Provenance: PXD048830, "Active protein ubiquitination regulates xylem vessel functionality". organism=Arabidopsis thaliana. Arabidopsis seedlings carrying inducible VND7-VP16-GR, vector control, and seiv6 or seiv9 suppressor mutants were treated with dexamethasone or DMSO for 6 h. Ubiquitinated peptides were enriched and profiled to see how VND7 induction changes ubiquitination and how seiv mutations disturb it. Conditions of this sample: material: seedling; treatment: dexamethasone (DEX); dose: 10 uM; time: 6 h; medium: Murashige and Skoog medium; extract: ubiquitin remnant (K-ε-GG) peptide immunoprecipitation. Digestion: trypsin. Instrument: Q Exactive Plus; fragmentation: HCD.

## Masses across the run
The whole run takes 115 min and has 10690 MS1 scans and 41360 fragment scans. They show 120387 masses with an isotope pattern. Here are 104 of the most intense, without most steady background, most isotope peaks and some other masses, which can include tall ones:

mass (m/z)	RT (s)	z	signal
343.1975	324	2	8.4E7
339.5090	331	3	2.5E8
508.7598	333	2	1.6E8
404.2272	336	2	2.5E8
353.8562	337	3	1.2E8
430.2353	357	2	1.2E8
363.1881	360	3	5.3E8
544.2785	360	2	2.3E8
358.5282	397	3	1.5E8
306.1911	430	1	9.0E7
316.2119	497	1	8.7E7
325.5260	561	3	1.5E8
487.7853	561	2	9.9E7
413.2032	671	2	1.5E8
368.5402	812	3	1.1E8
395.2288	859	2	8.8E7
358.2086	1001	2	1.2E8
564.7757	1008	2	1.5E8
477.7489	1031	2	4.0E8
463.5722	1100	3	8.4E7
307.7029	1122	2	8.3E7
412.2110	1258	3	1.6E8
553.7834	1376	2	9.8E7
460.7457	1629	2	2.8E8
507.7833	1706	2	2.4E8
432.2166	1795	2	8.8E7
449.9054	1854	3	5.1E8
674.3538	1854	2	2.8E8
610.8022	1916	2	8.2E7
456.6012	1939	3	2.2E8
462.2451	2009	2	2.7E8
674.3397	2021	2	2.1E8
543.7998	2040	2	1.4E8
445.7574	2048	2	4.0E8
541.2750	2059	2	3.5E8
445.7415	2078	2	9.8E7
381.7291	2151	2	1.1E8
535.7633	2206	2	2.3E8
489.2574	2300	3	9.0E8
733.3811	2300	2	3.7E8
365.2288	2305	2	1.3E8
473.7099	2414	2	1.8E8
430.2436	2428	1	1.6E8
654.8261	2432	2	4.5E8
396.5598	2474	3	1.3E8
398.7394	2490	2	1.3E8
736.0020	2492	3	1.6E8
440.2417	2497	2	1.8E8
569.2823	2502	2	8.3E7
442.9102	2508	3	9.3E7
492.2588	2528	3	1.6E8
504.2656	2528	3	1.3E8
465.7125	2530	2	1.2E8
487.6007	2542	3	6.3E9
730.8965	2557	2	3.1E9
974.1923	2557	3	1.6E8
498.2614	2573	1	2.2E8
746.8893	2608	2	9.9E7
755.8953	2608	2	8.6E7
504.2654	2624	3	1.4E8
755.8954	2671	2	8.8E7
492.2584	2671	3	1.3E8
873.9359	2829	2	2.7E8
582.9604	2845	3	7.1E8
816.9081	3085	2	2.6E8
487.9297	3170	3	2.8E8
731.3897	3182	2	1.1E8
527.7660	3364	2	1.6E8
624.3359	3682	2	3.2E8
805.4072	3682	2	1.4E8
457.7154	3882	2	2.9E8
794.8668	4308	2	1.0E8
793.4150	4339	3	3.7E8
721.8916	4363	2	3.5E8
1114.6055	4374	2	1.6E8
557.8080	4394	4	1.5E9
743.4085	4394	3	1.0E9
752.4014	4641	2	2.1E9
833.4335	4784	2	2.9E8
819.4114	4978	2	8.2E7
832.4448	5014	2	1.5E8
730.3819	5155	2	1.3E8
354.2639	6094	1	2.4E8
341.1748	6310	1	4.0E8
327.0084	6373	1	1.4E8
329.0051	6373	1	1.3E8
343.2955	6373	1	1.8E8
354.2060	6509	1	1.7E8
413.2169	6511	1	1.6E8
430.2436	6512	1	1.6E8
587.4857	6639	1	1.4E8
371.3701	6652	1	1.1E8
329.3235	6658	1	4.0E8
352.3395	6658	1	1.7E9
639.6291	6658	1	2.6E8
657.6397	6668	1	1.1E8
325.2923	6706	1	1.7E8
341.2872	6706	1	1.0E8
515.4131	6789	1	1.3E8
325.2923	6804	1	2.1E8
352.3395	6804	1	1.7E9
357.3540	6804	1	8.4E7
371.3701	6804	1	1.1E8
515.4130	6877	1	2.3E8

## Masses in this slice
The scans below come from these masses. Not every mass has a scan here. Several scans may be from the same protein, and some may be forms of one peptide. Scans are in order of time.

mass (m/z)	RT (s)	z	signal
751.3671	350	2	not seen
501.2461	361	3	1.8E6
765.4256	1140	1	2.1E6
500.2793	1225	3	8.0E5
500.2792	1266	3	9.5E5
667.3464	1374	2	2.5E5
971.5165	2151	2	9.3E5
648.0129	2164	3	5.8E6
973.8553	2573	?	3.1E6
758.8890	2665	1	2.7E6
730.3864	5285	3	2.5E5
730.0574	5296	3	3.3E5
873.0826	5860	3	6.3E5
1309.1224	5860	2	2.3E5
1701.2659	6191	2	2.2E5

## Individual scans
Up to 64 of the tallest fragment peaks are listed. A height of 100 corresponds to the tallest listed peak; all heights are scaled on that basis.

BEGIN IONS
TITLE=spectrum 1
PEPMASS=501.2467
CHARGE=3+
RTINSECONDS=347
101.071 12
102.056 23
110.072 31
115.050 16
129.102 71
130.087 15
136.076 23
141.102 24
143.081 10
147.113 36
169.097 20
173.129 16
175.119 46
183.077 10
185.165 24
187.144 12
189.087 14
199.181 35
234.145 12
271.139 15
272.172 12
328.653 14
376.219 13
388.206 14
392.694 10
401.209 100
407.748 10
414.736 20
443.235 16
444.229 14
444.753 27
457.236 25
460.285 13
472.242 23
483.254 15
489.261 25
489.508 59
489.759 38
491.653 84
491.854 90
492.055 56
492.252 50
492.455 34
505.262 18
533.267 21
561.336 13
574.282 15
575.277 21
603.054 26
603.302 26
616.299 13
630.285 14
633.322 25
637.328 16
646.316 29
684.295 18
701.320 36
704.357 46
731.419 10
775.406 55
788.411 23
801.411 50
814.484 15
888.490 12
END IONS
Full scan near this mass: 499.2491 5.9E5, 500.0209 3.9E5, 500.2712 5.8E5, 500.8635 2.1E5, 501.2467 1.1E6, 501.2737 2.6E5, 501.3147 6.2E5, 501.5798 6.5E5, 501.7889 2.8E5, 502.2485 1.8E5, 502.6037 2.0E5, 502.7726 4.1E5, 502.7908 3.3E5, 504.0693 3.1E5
Candidate: SK(+114.04)EGNAPAQEAASK
Estimated probability: 99%
Other candidates: none close
Peak identities: 101.071 (imm(Q)), 102.056 (imm(E)), 129.102 (y1-H2O), 130.087 (y1-NH3), 147.113 (y1), 234.145 (y2), 376.219 (y4), 392.694 (y8-NH3 2+), 401.209 (y8 2+), 505.262 (y5), 616.299 (y6-NH3), 630.285 (b5), 633.322 (y6), 684.295 (b6-NH3), 701.320 (b6), 704.357 (y7), 801.411 (y8)

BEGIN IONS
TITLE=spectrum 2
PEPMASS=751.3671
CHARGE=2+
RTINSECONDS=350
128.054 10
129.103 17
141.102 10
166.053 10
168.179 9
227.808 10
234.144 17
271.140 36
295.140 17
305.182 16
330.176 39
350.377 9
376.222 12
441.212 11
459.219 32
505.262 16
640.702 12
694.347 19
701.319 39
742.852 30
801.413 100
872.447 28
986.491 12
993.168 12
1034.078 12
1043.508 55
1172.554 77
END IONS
Same neutral mass as scan 1, at another charge and at about the same time. Recurring here: that scan's b6, y2, y4, y5 and y8.
Candidate: SK(+114.04)EGNAPAQEAASK
Estimated probability: 99%
Other candidates: none close
Peak identities: 129.103 (y1-H2O), 234.144 (y2), 305.182 (y3), 330.176 (b2), 376.222 (y4), 441.212 (b3-H2O), 459.219 (b3), 505.262 (y5), 701.319 (b6), 742.852 (p-NH3 2+), 801.413 (y8), 872.447 (y9), 986.491 (y10), 1043.508 (y11), 1172.554 (y12)

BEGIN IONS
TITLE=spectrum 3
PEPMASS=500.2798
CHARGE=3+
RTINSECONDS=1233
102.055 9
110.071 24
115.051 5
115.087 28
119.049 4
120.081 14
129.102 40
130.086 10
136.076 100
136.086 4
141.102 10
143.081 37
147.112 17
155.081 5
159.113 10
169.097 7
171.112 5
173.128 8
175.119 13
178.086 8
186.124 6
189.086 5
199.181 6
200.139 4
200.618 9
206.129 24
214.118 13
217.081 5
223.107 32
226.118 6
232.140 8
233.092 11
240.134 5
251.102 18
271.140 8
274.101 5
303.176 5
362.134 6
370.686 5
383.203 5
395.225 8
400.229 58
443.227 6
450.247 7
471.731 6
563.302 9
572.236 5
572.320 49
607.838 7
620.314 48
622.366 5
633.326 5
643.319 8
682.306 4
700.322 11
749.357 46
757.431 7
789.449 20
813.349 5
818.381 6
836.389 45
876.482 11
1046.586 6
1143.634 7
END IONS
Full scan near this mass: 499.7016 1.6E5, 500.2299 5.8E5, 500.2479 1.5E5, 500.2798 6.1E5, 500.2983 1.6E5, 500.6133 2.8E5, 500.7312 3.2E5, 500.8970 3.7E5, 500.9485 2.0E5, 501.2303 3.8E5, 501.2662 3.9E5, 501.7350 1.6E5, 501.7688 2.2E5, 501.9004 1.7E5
Candidate: AAAAAPGLSPK(+114.04)TTTK
Estimated probability: 99%
Other candidates: none close
Peak identities: 115.087 (a2), 129.102 (y1-H2O), 130.086 (y1-NH3), 143.081 (b2), 147.112 (y1), 186.124 (a3), 214.118 (b3), 226.118 (internal APG), 240.134 (internal AAP), 395.225 (y6 2+), 572.320 (y10 2+), 607.838 (y11 2+), 789.449 (y6), 876.482 (y7), 1046.586 (y9), 1143.634 (y10)

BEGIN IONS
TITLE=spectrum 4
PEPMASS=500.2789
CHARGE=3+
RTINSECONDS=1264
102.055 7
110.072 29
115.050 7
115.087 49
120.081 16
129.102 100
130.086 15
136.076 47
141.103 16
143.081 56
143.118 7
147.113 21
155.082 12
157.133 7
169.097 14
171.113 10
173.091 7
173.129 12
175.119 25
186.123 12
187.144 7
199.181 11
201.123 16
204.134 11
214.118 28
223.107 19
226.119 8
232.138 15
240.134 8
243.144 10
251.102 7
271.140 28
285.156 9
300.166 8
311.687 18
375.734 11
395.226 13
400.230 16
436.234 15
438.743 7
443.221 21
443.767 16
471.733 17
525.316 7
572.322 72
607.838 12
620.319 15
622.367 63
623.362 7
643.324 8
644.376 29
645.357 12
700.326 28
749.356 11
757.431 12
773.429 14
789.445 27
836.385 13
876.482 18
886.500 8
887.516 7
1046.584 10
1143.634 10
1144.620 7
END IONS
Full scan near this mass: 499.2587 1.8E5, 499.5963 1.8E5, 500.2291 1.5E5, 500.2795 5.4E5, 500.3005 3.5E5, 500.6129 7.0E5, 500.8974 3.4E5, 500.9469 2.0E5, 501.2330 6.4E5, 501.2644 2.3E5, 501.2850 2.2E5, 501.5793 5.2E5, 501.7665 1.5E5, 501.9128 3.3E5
The same precursor as scan 3. The peaks in common include that scan's y1, y6, y6 2+, y7, y9, y10, y10 2+ and y11 2+.
Candidate: AAAAAPGLSPK(+114.04)TTTK
Estimated probability: 99%
Other candidates: none close
Peak identities: 115.087 (a2), 129.102 (y1-H2O), 130.086 (y1-NH3), 143.081 (b2), 147.113 (y1), 186.123 (a3), 214.118 (b3), 226.119 (internal APG), 240.134 (internal AAP), 285.156 (b4), 395.226 (y6 2+), 438.743 (y7 2+), 572.322 (y10 2+), 607.838 (y11 2+), 789.445 (y6), 876.482 (y7), 1046.584 (y9), 1143.634 (y10)

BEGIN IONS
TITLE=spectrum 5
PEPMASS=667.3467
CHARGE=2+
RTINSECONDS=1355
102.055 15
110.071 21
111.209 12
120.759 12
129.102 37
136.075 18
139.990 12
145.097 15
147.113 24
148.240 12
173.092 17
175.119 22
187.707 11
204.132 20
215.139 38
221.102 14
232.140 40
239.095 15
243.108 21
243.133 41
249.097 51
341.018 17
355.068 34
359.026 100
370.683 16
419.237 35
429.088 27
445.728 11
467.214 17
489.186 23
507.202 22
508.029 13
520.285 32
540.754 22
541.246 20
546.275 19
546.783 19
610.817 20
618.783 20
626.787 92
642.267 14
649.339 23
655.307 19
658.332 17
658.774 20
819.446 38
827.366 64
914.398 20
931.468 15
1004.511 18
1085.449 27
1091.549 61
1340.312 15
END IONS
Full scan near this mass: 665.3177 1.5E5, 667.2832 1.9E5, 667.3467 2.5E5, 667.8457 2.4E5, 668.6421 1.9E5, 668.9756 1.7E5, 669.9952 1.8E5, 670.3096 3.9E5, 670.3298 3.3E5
Candidate: LESGQGK(+114.04)TPFR
Estimated probability: 90%
Other candidates: none close
Peak identities: 102.055 (imm(E)), 175.119 (y1), 215.139 (a2), 243.108 (internal GQG), 243.133 (b2), 419.237 (y3), 520.285 (y4), 546.275 (y9 2+), 658.332 (p-H2O 2+), 819.446 (y6), 1004.511 (y8), 1091.549 (y9)

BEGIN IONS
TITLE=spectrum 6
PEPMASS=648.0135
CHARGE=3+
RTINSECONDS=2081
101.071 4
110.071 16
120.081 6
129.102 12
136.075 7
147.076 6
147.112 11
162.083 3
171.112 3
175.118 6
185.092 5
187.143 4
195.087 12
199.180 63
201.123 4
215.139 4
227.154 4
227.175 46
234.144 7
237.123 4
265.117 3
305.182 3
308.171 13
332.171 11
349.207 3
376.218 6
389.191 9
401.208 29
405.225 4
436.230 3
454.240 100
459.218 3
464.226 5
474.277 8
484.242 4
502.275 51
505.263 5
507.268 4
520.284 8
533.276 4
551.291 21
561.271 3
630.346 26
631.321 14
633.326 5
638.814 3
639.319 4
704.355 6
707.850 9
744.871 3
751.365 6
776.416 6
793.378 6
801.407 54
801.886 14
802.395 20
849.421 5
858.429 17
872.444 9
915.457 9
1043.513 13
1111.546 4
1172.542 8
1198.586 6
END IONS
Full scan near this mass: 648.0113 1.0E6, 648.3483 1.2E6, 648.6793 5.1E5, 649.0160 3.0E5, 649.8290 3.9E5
Against scan 2, the neutral mass is about 440.30 Da heavier. Shared peaks include scan 2's y2, y3, y4, y5, y8, y9, y11 and y12.
Candidate: LLLTSK(+114.04)EGNAPAQEAASK
Estimated probability: 99%
Other candidates: none close
Peak identities: 101.071 (imm(Q)), 129.102 (y1-H2O), 147.112 (y1), 187.143 (internal LT-CO), 199.180 (a2), 215.139 (internal LT), 227.175 (b2), 234.144 (y2), 305.182 (y3), 376.218 (y4), 401.208 (y8 2+), 459.218 (internal SK(+114.04)E), 505.263 (y5), 633.326 (y6), 704.355 (y7), 707.850 (y13 2+), 751.365 (y14 2+), 793.378 (y15-NH3 2+), 801.407 (y8), 801.886 (y15 2+), 802.395 (y15 2+ 13C), 849.421 (y16-H2O 2+), 858.429 (y16 2+), 872.444 (y9), 1043.513 (y11), 1172.542 (y12)

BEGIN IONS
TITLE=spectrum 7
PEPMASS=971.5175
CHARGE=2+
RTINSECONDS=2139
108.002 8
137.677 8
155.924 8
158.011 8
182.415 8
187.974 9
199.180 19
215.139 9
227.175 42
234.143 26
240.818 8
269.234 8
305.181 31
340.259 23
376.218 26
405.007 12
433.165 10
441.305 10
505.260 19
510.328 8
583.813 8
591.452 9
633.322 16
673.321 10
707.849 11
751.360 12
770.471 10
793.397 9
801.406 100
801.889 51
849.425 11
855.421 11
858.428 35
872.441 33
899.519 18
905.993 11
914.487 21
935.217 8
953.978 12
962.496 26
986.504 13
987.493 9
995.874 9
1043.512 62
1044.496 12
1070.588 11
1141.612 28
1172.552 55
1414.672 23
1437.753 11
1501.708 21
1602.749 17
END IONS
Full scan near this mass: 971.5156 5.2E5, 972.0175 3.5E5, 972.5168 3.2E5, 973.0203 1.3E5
Same neutral mass as scan 6, in a different charge state. Shared peaks include scan 6's y8, y9, y11, y12, y13 2+, y14 2+, y15 2+ and y16 2+.
Candidate: LLLTSK(+114.04)EGNAPAQEAASK
Estimated probability: 99%
Other candidates: none close
Peak identities: 199.180 (a2), 215.139 (internal LT), 227.175 (b2), 234.143 (y2), 305.181 (y3), 340.259 (b3), 376.218 (y4), 441.305 (b4), 505.260 (y5), 510.328 (b5-H2O), 633.322 (y6), 707.849 (y13 2+), 751.360 (y14 2+), 770.471 (b6), 801.406 (y8), 801.889 (y15 2+), 849.425 (y16-H2O 2+), 855.421 (y9-NH3), 858.428 (y16 2+), 872.441 (y9), 899.519 (b7), 962.496 (p-H2O 2+), 986.504 (y10), 1043.512 (y11), 1070.588 (b9), 1141.612 (b10), 1172.552 (y12), 1414.672 (y13), 1437.753 (b13), 1501.708 (y14), 1602.749 (y15)

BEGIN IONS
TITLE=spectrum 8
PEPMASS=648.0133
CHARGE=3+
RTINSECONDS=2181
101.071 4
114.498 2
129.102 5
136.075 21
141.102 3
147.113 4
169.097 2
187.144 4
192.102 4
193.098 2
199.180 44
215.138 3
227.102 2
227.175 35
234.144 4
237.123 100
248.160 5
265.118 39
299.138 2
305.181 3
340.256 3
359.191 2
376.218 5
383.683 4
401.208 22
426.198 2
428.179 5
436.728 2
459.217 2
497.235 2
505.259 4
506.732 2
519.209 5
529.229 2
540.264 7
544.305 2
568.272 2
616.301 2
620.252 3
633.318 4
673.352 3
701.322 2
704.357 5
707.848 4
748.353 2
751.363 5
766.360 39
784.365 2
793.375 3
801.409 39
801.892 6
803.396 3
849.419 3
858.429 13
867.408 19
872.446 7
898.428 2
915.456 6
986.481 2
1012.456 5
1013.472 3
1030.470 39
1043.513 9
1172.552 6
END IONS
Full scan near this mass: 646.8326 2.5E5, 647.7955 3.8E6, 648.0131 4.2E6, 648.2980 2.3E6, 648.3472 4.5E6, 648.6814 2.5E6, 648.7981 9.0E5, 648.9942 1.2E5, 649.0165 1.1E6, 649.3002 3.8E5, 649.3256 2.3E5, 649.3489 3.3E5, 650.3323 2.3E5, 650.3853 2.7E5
Same precursor as scan 6, but 2 min later. Shared peaks include scan 6's y8 2+, y9, y11, y12, y13 2+, y14 2+, y15 2+ and y16 2+.
Candidate: LLLTSK(+114.04)EGNAPAQEAASK
Estimated probability: 99%
Other candidates: none close
Peak identities: 101.071 (imm(Q)), 129.102 (y1-H2O), 147.113 (y1), 199.180 (a2), 227.175 (b2), 234.144 (y2), 305.181 (y3), 340.256 (b3), 359.191 (y4-NH3), 376.218 (y4), 401.208 (y8 2+), 426.198 (internal PAQE), 436.728 (y9 2+), 459.217 (internal SK(+114.04)E), 497.235 (internal PAQEA), 505.259 (y5), 544.305 (internal LTSK(+114.04)), 568.272 (internal PAQEAA), 633.318 (y6), 704.357 (y7), 707.848 (y13 2+), 751.363 (y14 2+), 793.375 (y15-NH3 2+), 801.409 (y8), 801.892 (y15 2+), 849.419 (y16-H2O 2+), 858.429 (y16 2+), 872.446 (y9), 986.481 (y10), 1043.513 (y11), 1172.552 (y12)

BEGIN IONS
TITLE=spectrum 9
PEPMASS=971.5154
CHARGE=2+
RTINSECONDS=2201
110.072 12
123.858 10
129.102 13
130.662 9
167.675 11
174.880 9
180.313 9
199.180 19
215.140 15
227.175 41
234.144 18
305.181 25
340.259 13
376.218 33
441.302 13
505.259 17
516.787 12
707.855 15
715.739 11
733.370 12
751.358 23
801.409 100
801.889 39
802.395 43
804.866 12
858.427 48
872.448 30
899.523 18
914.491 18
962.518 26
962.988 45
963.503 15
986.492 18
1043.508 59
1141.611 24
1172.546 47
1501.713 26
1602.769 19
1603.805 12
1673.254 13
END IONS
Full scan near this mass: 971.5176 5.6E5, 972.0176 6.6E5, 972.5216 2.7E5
The same neutral mass as scan 8, in a different charge state and at about the same time. Shared peaks include scan 8's y9, y10, y11, y12, y13 2+, y14 2+, y15 2+ and y16 2+.
Candidate: LLLTSK(+114.04)EGNAPAQEAASK
Estimated probability: 99%
Other candidates: none close
Peak identities: 129.102 (y1-H2O), 199.180 (a2), 215.140 (internal LT), 227.175 (b2), 234.144 (y2), 305.181 (y3), 340.259 (b3), 376.218 (y4), 441.302 (b4), 505.259 (y5), 707.855 (y13 2+), 751.358 (y14 2+), 801.409 (y8), 801.889 (y15 2+), 802.395 (y15 2+ 13C), 858.427 (y16 2+), 872.448 (y9), 899.523 (b7), 962.518 (p-H2O 2+), 962.988 (p-NH3 2+), 986.492 (y10), 1043.508 (y11), 1141.611 (b10), 1172.546 (y12), 1501.713 (y14), 1602.769 (y15)

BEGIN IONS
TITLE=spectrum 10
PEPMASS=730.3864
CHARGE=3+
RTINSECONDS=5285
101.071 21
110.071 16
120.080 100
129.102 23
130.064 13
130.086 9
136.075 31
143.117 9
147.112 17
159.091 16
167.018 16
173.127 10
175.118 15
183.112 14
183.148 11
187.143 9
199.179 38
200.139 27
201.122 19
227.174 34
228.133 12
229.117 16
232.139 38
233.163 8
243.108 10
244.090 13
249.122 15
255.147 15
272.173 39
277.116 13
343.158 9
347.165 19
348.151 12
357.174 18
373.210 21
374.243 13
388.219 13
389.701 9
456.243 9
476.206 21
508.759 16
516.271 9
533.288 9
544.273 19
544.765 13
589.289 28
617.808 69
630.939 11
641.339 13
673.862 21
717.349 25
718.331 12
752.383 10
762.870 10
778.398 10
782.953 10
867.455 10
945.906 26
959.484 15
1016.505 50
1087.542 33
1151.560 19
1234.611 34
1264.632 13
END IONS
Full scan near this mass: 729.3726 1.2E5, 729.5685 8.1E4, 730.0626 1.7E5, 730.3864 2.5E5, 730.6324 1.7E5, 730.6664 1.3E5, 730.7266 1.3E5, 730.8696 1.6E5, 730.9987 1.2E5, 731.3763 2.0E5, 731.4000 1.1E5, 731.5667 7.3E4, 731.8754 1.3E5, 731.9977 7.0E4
Candidate: IDQVIN(+0.98)QLLNDFK(+114.04)EGTVK
Estimated probability: 65%
Other candidates: IDQVINQ(+0.98)LLNDFK(+114.04)EGTVK - 15%
Peak identities for the leading candidate: 101.071 (imm(Q)), 120.080 (imm(F)), 129.102 (y1-H2O), 130.086 (y1-NH3), 147.112 (y1), 201.122 (a2), 229.117 (b2), 343.158 (internal DQV), 357.174 (b3), 388.219 (y6 2+), 456.243 (b4), 533.288 (y5), 867.455 (y14 2+), 1151.560 (y9), 1264.632 (y10)

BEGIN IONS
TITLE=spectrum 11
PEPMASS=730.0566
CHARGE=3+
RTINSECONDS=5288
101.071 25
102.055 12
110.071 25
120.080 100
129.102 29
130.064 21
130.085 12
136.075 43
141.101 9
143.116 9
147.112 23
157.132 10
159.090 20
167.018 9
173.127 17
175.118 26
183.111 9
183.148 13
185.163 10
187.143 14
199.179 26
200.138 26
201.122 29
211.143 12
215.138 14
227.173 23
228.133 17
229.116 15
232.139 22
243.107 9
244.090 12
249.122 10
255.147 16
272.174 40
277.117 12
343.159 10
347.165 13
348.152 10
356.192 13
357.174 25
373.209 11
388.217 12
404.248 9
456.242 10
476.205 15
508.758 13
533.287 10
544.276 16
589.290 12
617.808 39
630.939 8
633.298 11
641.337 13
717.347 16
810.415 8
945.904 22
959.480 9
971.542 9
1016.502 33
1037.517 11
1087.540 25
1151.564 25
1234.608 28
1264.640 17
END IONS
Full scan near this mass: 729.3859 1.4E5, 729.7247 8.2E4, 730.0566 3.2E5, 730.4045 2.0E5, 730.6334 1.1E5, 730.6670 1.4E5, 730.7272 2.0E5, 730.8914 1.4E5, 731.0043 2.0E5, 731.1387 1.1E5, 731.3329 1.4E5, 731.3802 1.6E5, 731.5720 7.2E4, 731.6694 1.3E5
Candidate: IDQVINQLLNDFK(+114.04)EGTVK
Estimated probability: 99%
Other candidates: none close
Peak identities: 101.071 (imm(Q)), 102.055 (imm(E)), 120.080 (imm(F)), 129.102 (y1-H2O), 130.085 (y1-NH3), 147.112 (y1), 201.122 (a2), 229.116 (b2), 343.159 (internal DQV), 356.192 (internal INQ), 357.174 (b3), 388.217 (y6 2+), 404.248 (y4), 456.242 (b4), 533.287 (y5), 810.415 (y13 2+), 1037.517 (y8), 1151.564 (y9), 1264.640 (y10)

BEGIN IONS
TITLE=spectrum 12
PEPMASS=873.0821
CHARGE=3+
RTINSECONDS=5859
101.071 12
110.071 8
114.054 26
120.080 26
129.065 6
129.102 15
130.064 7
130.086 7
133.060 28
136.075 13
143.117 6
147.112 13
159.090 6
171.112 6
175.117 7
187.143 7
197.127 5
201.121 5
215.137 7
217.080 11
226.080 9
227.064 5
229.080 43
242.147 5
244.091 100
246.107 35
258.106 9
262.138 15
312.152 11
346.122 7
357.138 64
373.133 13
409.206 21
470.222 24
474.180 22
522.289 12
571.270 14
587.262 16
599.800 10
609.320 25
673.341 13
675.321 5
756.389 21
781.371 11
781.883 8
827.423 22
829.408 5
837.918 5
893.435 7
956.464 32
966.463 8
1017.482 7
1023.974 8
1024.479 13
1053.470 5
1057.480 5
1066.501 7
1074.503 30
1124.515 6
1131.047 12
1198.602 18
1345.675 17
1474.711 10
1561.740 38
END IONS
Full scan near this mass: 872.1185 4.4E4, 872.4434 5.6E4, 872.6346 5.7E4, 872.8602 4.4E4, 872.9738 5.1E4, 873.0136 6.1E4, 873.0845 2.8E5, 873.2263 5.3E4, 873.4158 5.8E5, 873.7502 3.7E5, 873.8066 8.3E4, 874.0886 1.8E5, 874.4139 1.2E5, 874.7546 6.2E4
Candidate: (+42.01)-ADQLTDEQISEFK(+114.04)EAFSLFDK
Estimated probability: 99%
Other candidates: none close
Peak identities: 101.071 (imm(Q)), 114.054 (b1), 120.080 (imm(F)), 129.102 (y1-H2O), 130.086 (y1-NH3), 147.112 (y1), 187.143 (internal LT-CO), 197.127 (internal LT-H2O), 201.121 (internal IS), 215.137 (internal LT), 217.080 (internal TD), 229.080 (b2), 242.147 (internal QL), 244.091 (internal DQ), 258.106 (internal EQ), 262.138 (y2), 346.122 (internal TDE), 357.138 (b3), 373.133 (internal DEQ), 409.206 (y3), 470.222 (b4), 474.180 (internal TDEQ), 522.289 (y4), 571.270 (b5), 599.800 (y9 2+), 609.320 (y5), 673.341 (y10 2+), 756.389 (y6), 781.371 (y12 2+), 827.423 (y7), 829.408 (y13-NH3 2+), 837.918 (y13 2+), 893.435 (y14-NH3 2+), 956.464 (y8), 966.463 (y15 2+), 1023.974 (y16 2+), 1024.479 (y16 2+ 13C), 1074.503 (y17 2+), 1131.047 (y18 2+), 1198.602 (y9), 1345.675 (y10), 1474.711 (y11), 1561.740 (y12)

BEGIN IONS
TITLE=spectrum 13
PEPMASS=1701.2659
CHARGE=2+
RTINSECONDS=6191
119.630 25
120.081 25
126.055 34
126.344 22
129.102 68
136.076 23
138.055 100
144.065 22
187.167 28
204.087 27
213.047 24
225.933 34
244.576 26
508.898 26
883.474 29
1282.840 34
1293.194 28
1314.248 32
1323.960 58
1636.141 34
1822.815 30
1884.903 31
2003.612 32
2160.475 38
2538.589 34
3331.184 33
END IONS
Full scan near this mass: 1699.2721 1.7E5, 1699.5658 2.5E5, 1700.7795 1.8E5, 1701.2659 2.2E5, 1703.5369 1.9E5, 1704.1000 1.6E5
Candidate: no peptide assigned

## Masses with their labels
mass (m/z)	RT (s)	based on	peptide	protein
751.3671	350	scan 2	SK(+114.04)EGNAPAQEAASK	AAE3
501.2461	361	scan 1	SK(+114.04)EGNAPAQEAASK	AAE3
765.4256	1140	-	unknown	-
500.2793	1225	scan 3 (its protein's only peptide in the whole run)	AAAAAPGLSPK(+114.04)TTTK	CPK9 (rests on one peptide)
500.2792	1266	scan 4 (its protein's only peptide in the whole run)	AAAAAPGLSPK(+114.04)TTTK	CPK9 (rests on one peptide)
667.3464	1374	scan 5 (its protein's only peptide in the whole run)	LESGQGK(+114.04)TPFR	At5g36290 (rests on one peptide)
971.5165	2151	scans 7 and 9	LLLTSK(+114.04)EGNAPAQEAASK	AAE3
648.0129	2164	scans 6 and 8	LLLTSK(+114.04)EGNAPAQEAASK	AAE3
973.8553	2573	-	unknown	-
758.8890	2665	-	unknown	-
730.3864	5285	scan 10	IDQVIN(+0.98)QLLNDFK(+114.04)EGTVK (uncertain)	SDR1, if the peptide is right
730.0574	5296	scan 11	IDQVINQLLNDFK(+114.04)EGTVK	SDR1
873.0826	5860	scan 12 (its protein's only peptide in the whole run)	(+42.01)-ADQLTDEQISEFK(+114.04)EAFSLFDK	CAM1 (rests on one peptide)
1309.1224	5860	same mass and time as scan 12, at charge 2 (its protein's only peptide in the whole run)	(+42.01)-ADQLTDEQISEFK(+114.04)EAFSLFDK	CAM1 (rests on one peptide)
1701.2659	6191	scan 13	unknown	-

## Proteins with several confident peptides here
- Scans 1, 2, 6, 7, 8 and 9: 2 peptides of Oxalate--CoA ligase (AAE3, Q9SMT7). These scans cover residues 106-123 of its 514 residues.